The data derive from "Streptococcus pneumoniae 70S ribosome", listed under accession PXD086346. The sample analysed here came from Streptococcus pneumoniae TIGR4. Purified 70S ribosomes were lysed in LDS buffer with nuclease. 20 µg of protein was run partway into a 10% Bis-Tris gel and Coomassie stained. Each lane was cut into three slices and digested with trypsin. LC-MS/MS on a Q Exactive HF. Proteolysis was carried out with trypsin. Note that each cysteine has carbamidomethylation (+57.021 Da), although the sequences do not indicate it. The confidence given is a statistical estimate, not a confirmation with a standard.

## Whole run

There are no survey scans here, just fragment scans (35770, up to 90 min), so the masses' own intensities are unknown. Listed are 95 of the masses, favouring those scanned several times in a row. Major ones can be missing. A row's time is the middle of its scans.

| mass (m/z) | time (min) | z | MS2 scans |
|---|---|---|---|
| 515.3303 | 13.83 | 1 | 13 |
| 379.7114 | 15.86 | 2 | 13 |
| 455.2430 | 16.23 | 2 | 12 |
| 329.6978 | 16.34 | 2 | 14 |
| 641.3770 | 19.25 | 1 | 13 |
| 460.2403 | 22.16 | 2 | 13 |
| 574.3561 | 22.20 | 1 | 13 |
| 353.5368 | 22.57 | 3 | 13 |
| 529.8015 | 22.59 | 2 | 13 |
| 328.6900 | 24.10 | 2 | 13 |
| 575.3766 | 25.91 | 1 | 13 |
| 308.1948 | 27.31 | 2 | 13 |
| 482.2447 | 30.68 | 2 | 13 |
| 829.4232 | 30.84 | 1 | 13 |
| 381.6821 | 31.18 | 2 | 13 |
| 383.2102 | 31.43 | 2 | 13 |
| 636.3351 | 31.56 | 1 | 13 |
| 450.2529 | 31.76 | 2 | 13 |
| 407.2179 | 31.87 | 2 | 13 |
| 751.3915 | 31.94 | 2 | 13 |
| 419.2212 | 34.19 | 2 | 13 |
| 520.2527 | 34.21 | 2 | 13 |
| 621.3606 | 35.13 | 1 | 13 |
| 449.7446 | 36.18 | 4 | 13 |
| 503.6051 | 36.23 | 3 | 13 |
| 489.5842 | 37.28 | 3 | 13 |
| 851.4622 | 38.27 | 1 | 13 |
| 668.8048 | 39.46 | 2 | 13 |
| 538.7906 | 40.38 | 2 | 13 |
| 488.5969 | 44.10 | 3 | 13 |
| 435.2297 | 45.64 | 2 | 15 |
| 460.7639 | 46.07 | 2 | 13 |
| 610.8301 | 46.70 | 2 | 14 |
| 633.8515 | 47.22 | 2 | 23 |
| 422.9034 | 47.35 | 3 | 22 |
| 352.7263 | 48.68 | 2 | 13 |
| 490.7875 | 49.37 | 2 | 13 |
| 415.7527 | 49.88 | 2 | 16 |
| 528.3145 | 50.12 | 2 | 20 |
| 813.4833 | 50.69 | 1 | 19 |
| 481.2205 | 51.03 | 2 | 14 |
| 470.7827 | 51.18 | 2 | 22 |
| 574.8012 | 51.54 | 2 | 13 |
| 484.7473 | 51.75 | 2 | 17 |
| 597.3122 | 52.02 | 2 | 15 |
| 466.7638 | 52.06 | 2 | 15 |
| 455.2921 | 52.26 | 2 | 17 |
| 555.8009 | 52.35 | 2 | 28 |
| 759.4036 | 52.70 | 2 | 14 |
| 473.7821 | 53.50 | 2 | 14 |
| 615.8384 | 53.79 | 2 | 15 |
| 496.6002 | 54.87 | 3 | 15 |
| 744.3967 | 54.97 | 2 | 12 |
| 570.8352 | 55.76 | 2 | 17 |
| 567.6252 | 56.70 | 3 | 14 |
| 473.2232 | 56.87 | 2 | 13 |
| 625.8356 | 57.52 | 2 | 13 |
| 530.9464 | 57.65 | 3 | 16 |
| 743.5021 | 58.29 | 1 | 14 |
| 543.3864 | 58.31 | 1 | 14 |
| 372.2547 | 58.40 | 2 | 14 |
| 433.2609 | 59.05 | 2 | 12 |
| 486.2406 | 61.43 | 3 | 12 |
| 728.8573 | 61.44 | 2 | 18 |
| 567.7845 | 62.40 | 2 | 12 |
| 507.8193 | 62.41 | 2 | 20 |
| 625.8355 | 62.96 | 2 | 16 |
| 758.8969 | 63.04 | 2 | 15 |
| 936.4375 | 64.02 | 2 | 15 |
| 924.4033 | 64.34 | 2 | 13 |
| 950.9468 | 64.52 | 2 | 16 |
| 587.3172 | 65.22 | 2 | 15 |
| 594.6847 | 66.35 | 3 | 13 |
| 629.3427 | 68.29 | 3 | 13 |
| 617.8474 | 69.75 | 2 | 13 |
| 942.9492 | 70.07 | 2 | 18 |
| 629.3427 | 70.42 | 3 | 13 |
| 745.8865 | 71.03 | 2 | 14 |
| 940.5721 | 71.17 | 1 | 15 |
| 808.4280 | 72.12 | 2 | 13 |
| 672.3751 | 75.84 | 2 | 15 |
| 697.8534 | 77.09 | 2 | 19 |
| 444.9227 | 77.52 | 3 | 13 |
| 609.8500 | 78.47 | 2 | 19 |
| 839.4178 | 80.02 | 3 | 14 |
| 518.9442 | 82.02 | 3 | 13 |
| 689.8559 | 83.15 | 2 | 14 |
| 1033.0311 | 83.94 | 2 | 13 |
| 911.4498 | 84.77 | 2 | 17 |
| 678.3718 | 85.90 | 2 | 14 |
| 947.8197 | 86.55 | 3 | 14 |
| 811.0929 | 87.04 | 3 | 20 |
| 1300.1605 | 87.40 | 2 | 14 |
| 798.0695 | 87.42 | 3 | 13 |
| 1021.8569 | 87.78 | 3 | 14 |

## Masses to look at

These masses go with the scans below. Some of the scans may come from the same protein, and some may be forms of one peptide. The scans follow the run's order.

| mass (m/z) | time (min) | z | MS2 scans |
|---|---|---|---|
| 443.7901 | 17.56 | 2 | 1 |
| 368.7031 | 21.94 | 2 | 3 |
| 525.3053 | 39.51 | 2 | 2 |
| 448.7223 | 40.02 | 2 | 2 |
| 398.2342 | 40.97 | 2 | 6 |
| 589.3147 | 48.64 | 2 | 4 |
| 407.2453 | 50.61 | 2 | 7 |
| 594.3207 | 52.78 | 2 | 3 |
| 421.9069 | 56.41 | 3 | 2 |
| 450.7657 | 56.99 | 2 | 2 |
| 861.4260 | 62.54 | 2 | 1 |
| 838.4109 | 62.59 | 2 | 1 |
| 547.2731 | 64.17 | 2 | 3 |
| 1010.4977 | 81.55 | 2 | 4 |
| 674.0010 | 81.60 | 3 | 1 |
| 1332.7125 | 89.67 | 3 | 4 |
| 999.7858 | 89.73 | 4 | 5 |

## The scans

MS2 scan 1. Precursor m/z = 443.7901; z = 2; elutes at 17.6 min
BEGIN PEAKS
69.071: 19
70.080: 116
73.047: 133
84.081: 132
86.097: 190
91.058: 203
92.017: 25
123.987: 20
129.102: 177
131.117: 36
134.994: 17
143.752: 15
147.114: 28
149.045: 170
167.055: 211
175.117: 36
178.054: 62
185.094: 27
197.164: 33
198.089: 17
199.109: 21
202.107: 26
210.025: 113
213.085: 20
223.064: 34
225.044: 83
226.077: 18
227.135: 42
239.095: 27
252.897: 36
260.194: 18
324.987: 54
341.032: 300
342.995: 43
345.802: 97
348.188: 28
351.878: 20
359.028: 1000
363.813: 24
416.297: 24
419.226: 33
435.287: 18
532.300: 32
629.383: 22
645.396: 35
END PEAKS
Plausible peptides: {"KIILAGGSK": "90%"}
Protein: Dihydrolipoyl dehydrogenase (SP_1161, A0A0H2UQ86)
Peak assignments:
86.097: imm(L/I)
129.102: y1-H2O
84.081: imm(K-NH3)
645.396: y7
419.226: y5
348.188: y4
147.114: y1

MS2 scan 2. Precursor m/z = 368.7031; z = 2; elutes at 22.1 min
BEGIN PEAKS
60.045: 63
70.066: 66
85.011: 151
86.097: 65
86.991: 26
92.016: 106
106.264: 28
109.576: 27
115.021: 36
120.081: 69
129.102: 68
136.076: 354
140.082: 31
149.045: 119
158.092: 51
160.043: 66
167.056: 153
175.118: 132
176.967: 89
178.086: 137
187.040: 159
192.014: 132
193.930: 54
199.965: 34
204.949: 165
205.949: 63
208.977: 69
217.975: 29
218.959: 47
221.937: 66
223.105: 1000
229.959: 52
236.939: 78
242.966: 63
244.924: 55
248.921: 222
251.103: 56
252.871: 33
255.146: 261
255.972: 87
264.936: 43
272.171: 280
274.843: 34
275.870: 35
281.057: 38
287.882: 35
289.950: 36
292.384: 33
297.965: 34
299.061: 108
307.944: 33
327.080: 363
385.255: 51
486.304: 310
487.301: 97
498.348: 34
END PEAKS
Plausible peptides: unidentified

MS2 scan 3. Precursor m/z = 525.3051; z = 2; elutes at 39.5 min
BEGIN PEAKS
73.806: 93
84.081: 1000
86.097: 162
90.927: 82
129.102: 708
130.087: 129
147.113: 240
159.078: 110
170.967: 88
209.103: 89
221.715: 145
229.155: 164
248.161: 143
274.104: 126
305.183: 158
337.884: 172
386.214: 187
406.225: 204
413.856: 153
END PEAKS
Plausible peptides: {"KGMTILTGTK": "90%"}
Protein: Dihydrolipoyl dehydrogenase (SP_1161, A0A0H2UQ86)
Peak assignments:
84.081: imm(K-NH3)
129.102: y1-H2O
147.113: y1
406.225: y4
86.097: imm(L/I)
305.183: y3
248.161: y2
130.087: y1-NH3

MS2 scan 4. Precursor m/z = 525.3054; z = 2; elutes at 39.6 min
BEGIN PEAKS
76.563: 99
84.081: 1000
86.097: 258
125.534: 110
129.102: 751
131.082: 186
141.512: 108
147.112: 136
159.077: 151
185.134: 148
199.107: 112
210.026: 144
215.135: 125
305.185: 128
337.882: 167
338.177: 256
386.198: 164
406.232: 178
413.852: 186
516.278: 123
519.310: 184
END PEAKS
The same precursor as scan 3 and at about the same time. The peaks in common include that scan's y1, y3 and y4.
Plausible peptides: {"KGMTILTGTK": "90%"}
Protein: Dihydrolipoyl dehydrogenase (SP_1161, A0A0H2UQ86)
Peak assignments:
84.081: imm(K-NH3)
129.102: y1-H2O
86.097: imm(L/I)
519.310: y5
406.232: y4
147.112: y1
305.185: y3

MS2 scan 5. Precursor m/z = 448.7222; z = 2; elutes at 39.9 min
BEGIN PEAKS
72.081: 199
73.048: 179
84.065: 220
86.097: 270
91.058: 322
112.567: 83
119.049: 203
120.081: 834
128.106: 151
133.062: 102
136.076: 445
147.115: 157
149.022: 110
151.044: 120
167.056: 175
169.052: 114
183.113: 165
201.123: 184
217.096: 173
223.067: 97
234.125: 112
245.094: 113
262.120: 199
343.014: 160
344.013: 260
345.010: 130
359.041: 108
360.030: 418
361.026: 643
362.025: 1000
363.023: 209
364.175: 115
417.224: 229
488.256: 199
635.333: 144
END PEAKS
Plausible peptides: {"FNFAANGR": "90%"}
Protein: Dihydrolipoyl dehydrogenase (SP_1161, A0A0H2UQ86)
Peak assignments:
120.081: imm(F)
417.224: y4
262.120: b2
488.256: y5
635.333: y6
245.094: b2-NH3
234.125: a2

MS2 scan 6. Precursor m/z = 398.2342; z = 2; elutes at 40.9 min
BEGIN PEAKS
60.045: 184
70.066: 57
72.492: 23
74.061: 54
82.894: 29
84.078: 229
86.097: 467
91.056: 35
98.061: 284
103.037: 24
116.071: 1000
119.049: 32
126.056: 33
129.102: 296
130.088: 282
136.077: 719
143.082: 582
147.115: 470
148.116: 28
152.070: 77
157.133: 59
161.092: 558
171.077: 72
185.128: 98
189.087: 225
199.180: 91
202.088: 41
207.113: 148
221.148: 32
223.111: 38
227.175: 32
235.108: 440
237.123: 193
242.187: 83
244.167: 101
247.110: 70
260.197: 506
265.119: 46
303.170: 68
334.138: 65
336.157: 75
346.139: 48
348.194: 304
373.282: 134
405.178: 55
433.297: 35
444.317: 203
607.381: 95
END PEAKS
Plausible peptides: {"STYAIIK": "98%"}
Protein: Large ribosomal subunit protein bL21 (rplU, Q97QU4)
Peak assignments:
136.077: imm(Y)
161.092: a2
260.197: y2
147.115: y1
86.097: imm(L/I)
235.108: int(YA)
348.194: int(YAI)
129.102: y1-H2O
130.088: y1-NH3
189.087: b2
444.317: y4
237.123: int(TY-CO)
60.045: a1
207.113: int(YA-CO)
373.282: y3
185.128: int(AI)
607.381: y5
199.180: int(II-CO)
242.187: y2-H2O
336.157: int(TYA)
171.077: b2-H2O
247.110: int(TY-H2O)
334.138: b3-H2O
157.133: int(AI-CO)
405.178: b4-H2O
74.061: imm(T)
265.119: int(TY)
227.175: int(II)
148.116: y1 iso1

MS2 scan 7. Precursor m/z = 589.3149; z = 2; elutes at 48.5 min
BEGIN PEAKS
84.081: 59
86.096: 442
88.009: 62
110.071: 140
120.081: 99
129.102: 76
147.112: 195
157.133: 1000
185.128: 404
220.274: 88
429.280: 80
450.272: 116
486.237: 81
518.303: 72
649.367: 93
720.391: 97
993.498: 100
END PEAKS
Plausible peptides: {"AIASDAAQGFVK": "90%"}
Protein: Dihydrolipoyl dehydrogenase (SP_1161, A0A0H2UQ86)
Peak assignments:
157.133: a2
86.096: imm(L/I)
185.128: b2
147.112: y1
450.272: y4
993.498: y10
120.081: imm(F)
649.367: y6
129.102: y1-H2O
84.081: imm(K-NH3)

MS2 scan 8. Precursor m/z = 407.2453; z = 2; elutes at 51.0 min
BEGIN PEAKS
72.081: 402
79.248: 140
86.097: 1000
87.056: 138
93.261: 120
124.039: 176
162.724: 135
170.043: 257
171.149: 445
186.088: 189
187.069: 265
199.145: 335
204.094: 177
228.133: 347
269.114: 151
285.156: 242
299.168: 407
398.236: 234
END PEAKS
Plausible peptides: none found

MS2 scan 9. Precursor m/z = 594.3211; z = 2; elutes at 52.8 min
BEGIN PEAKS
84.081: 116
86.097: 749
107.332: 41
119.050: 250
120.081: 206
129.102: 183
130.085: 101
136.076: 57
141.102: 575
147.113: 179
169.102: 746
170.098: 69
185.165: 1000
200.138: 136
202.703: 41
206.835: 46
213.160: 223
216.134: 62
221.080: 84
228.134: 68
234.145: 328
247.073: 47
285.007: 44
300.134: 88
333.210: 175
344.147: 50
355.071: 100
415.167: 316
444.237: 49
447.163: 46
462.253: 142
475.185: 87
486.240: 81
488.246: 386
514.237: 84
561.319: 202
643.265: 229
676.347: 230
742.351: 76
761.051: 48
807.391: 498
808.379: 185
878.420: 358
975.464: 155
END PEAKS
Plausible peptides: {"IVPAMDVEVSK": "99%"}
Protein: Dihydrolipoyl dehydrogenase (SP_1161, A0A0H2UQ86)
Peak assignments:
185.165: a2
86.097: imm(L/I)
807.391: y7
488.246: y9 2+
878.420: y8
234.145: y2
676.347: y6
213.160: b2
561.319: y5
129.102: y1-H2O
147.113: y1
333.210: y3
975.464: y9
462.253: y4
84.081: imm(K-NH3)
130.085: y1-NH3
300.134: int(PAM)
475.185: int(MDVE)
216.134: y2-H2O
444.237: y4-H2O
247.073: int(MD)

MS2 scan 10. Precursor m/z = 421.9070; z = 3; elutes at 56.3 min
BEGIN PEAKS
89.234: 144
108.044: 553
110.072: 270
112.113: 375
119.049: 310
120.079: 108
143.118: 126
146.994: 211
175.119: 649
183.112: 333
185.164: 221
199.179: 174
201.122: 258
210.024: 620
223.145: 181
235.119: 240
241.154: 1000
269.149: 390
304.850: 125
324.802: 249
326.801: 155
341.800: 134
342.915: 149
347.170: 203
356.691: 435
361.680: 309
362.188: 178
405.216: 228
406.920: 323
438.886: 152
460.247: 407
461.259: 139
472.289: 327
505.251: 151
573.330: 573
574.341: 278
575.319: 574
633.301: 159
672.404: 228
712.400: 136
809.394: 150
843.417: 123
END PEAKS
Plausible peptides: {"EVLLPHGLTER": "90%"}
Protein: Catabolite control protein A (ccpA, A0A0H2URS9)
Peak assignments:
175.119: y1
575.319: y5
356.691: y6 2+
110.072: imm(H)
201.122: a2
405.216: y3

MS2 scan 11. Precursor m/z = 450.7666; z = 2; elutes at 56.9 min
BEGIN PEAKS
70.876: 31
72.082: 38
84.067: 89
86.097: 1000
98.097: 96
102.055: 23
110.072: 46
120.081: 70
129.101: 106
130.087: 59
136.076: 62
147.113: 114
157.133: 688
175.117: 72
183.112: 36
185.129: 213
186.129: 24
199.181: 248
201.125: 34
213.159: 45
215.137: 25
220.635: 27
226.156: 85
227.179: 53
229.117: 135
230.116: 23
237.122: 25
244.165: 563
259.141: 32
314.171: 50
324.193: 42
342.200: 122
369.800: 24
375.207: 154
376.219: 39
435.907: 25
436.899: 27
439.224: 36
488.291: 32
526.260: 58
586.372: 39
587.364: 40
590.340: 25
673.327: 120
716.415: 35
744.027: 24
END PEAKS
Plausible peptides: {"ALEVIMPK": "99%"}
Protein: Dihydrolipoyl dehydrogenase (SP_1161, A0A0H2UQ86)
Peak assignments:
86.097: imm(L/I)
157.133: a2
244.165: y2
185.129: b2
375.207: y3
229.117: int(EV)
342.200: int(LEV)
147.113: y1
129.101: y1-H2O
226.156: y2-H2O
130.087: y1-NH3
314.171: b3
213.159: int(VI)
324.193: int(LEV-H2O)
587.364: y5
72.082: imm(V)
201.125: int(EV-CO)
488.291: y4
102.055: imm(E)

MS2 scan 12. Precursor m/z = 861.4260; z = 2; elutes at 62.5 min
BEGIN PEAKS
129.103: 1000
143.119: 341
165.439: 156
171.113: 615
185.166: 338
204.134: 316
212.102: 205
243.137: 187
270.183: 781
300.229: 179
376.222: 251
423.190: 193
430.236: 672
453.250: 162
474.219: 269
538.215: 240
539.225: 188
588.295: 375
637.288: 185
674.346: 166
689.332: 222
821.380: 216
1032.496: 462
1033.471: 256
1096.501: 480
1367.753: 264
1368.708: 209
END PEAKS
Plausible peptides: {"GIVIENPNFTVDM[Oxidation]EK": "90%"}
Protein: Dihydrolipoyl dehydrogenase (SP_1161, A0A0H2UQ86)
Peak assignments:
129.103: y1-H2O
270.183: b3
171.113: b2
1096.501: y9
1032.496: y9-CH4SO
143.119: a2
474.219: y4-CH4SO
538.215: y4
423.190: y3
637.288: y5

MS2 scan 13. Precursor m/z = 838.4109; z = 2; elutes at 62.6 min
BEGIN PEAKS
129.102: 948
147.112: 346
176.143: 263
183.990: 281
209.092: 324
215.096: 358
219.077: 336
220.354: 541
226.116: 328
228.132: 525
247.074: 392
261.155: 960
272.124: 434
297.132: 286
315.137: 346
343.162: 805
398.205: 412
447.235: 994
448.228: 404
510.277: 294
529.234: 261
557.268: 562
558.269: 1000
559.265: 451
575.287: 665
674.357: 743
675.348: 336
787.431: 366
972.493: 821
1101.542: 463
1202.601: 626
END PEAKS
Plausible peptides: {"AGVDMTEGQIVQWNK": "99%"}
Protein: Dihydrolipoyl dehydrogenase (SP_1161, A0A0H2UQ86)
Peak assignments:
558.269: y4-NH3
447.235: y3
261.155: y2
129.102: y1-H2O
343.162: b4
674.357: y5
575.287: y4
1202.601: y10
228.132: b3
1101.542: b11
272.124: int(GVD)
247.074: int(DM)
787.431: y6
147.112: y1
219.077: int(DM-CO)

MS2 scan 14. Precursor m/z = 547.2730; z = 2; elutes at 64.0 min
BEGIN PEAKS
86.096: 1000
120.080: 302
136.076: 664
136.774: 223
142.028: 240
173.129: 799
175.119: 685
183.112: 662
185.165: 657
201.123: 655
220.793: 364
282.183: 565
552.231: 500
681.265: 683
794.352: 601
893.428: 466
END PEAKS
Plausible peptides: {"VTVIEMMDR": "99%"}
Protein: Dihydrolipoyl dehydrogenase (SP_1161, A0A0H2UQ86)
Peak assignments:
86.096: imm(L/I)
173.129: a2
175.119: y1
681.265: y5
183.112: b2-H2O
201.123: b2
794.352: y6
282.183: b3-H2O
552.231: y4
893.428: y7

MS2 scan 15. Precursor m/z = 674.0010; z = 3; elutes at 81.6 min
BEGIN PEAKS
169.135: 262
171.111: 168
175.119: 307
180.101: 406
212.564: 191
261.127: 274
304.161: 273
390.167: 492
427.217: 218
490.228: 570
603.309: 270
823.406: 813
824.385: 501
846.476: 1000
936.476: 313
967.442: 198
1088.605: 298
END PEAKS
Plausible peptides: {"GDGETVPVTEVIGYLGEER": "90%"}
Protein: Dihydrolipoyl dehydrogenase (SP_1161, A0A0H2UQ86)
Peak assignments:
823.406: y7
490.228: y4
936.476: y8
175.119: y1
304.161: y2
603.309: y5
427.217: int(ETVP)
967.442: b10-H2O
171.111: int(IG)

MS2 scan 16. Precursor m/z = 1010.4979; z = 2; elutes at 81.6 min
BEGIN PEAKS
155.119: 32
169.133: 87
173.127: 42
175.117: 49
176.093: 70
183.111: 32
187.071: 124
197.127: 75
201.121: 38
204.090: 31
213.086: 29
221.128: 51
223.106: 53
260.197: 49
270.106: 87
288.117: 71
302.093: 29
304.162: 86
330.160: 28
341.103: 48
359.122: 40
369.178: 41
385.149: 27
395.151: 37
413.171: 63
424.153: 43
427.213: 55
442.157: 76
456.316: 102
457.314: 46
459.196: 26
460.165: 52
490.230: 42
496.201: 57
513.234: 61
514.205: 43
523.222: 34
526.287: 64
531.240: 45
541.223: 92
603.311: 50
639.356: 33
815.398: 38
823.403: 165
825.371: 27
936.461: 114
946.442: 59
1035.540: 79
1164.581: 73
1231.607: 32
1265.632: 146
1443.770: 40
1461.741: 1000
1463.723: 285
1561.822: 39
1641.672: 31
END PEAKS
Same neutral mass as scan 15, at another charge and at about the same time. Recurring here: that scan's y1, y2, y4, y5, y7 and y8.
Plausible peptides: {"GDGETVPVTEVIGYLGEER": "99%"}
Protein: Dihydrolipoyl dehydrogenase (SP_1161, A0A0H2UQ86)
Peak assignments:
1461.741: y13
823.403: y7
1265.632: y11
187.071: int(GE)
936.461: y8
541.223: b6-H2O
169.133: int(VP-CO)
270.106: int(GET-H2O)
304.162: y2
1035.540: y9
442.157: b5-H2O
197.127: int(VP)
1164.581: y10
288.117: int(GET)
526.287: int(PVTEV)
460.165: b5
603.311: y5
175.117: y1
341.103: b4-H2O
173.127: int(TV-CO)
490.230: y4
359.122: b4
1443.770: y13-H2O
201.121: int(TV)
183.111: int(TV-H2O)

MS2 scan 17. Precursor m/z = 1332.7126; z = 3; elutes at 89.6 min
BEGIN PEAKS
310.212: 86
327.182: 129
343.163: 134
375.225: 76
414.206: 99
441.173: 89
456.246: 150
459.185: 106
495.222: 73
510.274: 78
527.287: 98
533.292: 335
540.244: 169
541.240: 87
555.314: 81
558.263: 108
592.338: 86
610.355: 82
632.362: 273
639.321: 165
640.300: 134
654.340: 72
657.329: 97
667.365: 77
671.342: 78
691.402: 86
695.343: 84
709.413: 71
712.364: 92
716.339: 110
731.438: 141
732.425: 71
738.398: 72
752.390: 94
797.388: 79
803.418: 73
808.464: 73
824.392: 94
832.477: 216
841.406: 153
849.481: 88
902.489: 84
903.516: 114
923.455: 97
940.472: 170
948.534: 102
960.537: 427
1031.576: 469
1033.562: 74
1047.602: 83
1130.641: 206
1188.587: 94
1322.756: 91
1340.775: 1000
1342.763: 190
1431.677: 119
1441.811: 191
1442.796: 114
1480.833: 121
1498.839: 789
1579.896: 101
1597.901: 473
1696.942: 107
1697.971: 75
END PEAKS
Plausible peptides: {"LNVEAGQEVTFNEVVLVGGENTVVGTPLVAGATVVGTVEK": "99%"}
Protein: Large ribosomal subunit protein bL21 (rplU, Q97QU4)
Peak assignments:
1340.775: y14
1498.839: y16
1597.901: y17
1031.576: y11
960.537: y10
533.292: y5
632.362: y6
832.477: y8
1130.641: y12
1441.811: y15
940.472: b9
841.406: b8
456.246: b4
731.438: y7
343.163: int(NVE)
1480.833: y16-H2O
1431.677: b13
903.516: y9
1579.896: y17-H2O
527.287: b5
923.455: b9-NH3
1188.587: b11
712.364: b7
1322.756: y14-H2O
310.212: int(PLV)
695.343: b7-NH3
375.225: y3

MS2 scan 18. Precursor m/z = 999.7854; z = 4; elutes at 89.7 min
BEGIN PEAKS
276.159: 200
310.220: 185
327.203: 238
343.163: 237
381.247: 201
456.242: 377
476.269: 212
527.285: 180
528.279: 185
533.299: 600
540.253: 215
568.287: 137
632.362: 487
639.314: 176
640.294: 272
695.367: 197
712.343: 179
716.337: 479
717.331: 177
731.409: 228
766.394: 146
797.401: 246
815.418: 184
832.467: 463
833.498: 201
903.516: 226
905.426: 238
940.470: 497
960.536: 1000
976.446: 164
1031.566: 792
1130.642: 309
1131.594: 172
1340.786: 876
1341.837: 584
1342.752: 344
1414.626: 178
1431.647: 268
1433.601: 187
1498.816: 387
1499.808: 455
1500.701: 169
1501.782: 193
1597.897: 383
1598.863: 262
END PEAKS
The same neutral mass as scan 17, at another charge and at about the same time. Shared peaks include scan 17's y6, y8, y9, y10, y11, y12, y14 and y17.
Plausible peptides: {"LNVEAGQEVTFNEVVLVGGENTVVGTPLVAGATVVGTVEK": "90%"}
Protein: Large ribosomal subunit protein bL21 (rplU, Q97QU4)
Peak assignments:
960.536: y10
1340.786: y14
1031.566: y11
533.299: y5
940.470: b9
632.362: y6
832.467: y8
1597.897: y17
456.242: b4
1130.642: y12
1431.647: b13
327.203: b3
343.163: int(NVE)
903.516: y9
476.269: y4
381.247: int(PLVA)
276.159: y2
527.285: b5
1414.626: b13-NH3

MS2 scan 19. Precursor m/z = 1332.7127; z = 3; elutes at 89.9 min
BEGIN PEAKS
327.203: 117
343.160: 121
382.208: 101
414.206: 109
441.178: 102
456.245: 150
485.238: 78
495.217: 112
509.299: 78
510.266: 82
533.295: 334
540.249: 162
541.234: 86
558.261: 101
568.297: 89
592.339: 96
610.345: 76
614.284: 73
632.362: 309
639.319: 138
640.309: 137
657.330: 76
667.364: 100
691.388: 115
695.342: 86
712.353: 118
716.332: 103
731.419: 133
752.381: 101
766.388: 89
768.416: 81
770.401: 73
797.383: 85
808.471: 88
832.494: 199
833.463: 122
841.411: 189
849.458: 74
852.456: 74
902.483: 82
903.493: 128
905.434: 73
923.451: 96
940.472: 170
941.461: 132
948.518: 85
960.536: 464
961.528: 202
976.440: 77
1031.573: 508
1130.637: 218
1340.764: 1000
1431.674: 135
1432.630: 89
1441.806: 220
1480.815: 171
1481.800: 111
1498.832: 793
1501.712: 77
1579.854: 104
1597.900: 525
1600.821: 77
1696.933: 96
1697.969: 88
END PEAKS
The same precursor as scan 17 and at about the same time. The peaks in common include scan 17's y8, y10, y11, y12, y14, y15, y16 and y17.
Plausible peptides: {"LNVEAGQEVTFNEVVLVGGENTVVGTPLVAGATVVGTVEK": "90%"}
Protein: Large ribosomal subunit protein bL21 (rplU, Q97QU4)
Peak assignments:
1340.764: y14
1498.832: y16
1597.900: y17
1031.573: y11
960.536: y10
533.295: y5
632.362: y6
1441.806: y15
1130.637: y12
832.494: y8
841.411: b8
1480.815: y16-H2O
940.472: b9
456.245: b4
1431.674: b13
731.419: y7
343.160: int(NVE)
712.353: b7
327.203: b3
1481.800: y16-NH3
923.451: b9-NH3
695.342: b7-NH3

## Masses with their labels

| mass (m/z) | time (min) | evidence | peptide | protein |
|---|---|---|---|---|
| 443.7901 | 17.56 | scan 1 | KIILAGGSK | Dihydrolipoyl dehydrogenase (A0A0H2UQ86) |
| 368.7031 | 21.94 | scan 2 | unknown | - |
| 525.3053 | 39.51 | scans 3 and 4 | KGMTILTGTK | Dihydrolipoyl dehydrogenase (A0A0H2UQ86) |
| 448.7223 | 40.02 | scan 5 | FNFAANGR | Dihydrolipoyl dehydrogenase (A0A0H2UQ86) |
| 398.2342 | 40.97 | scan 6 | STYAIIK | rplU |
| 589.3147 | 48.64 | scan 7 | AIASDAAQGFVK | Dihydrolipoyl dehydrogenase (A0A0H2UQ86) |
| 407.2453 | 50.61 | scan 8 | unknown | - |
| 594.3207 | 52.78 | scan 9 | IVPAMDVEVSK | Dihydrolipoyl dehydrogenase (A0A0H2UQ86) |
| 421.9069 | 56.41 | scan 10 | EVLLPHGLTER | ccpA |
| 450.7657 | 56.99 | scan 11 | ALEVIMPK | Dihydrolipoyl dehydrogenase (A0A0H2UQ86) |
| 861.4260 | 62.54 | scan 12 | GIVIENPNFTVDM[Oxidation]EK | Dihydrolipoyl dehydrogenase (A0A0H2UQ86) |
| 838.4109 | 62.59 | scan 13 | AGVDMTEGQIVQWNK | Dihydrolipoyl dehydrogenase (A0A0H2UQ86) |
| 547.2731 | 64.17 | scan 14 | VTVIEMMDR | Dihydrolipoyl dehydrogenase (A0A0H2UQ86) |
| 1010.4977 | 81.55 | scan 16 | GDGETVPVTEVIGYLGEER | Dihydrolipoyl dehydrogenase (A0A0H2UQ86) |
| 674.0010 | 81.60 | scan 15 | GDGETVPVTEVIGYLGEER | Dihydrolipoyl dehydrogenase (A0A0H2UQ86) |
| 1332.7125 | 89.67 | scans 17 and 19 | LNVEAGQEVTFNEVVLVGGENTVVGTPLVAGATVVGTVEK | rplU |
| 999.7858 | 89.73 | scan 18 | LNVEAGQEVTFNEVVLVGGENTVVGTPLVAGATVVGTVEK | rplU |

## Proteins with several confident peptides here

- Scans 1, 3, 4, 5, 7, 9, 11, 12, 13, 14, 15 and 16: 10 peptides of Dihydrolipoyl dehydrogenase (SP_1161, A0A0H2UQ86). These scans cover residues 2-24, 62-80, 177-191, 243-251, 304-323, 332-341 and 476-495 of its 567 residues.
- Scans 6, 17, 18 and 19: 2 peptides of Large ribosomal subunit protein bL21 (rplU, Q97QU4). These scans cover residues 2-8 and 27-66 of its 104 residues.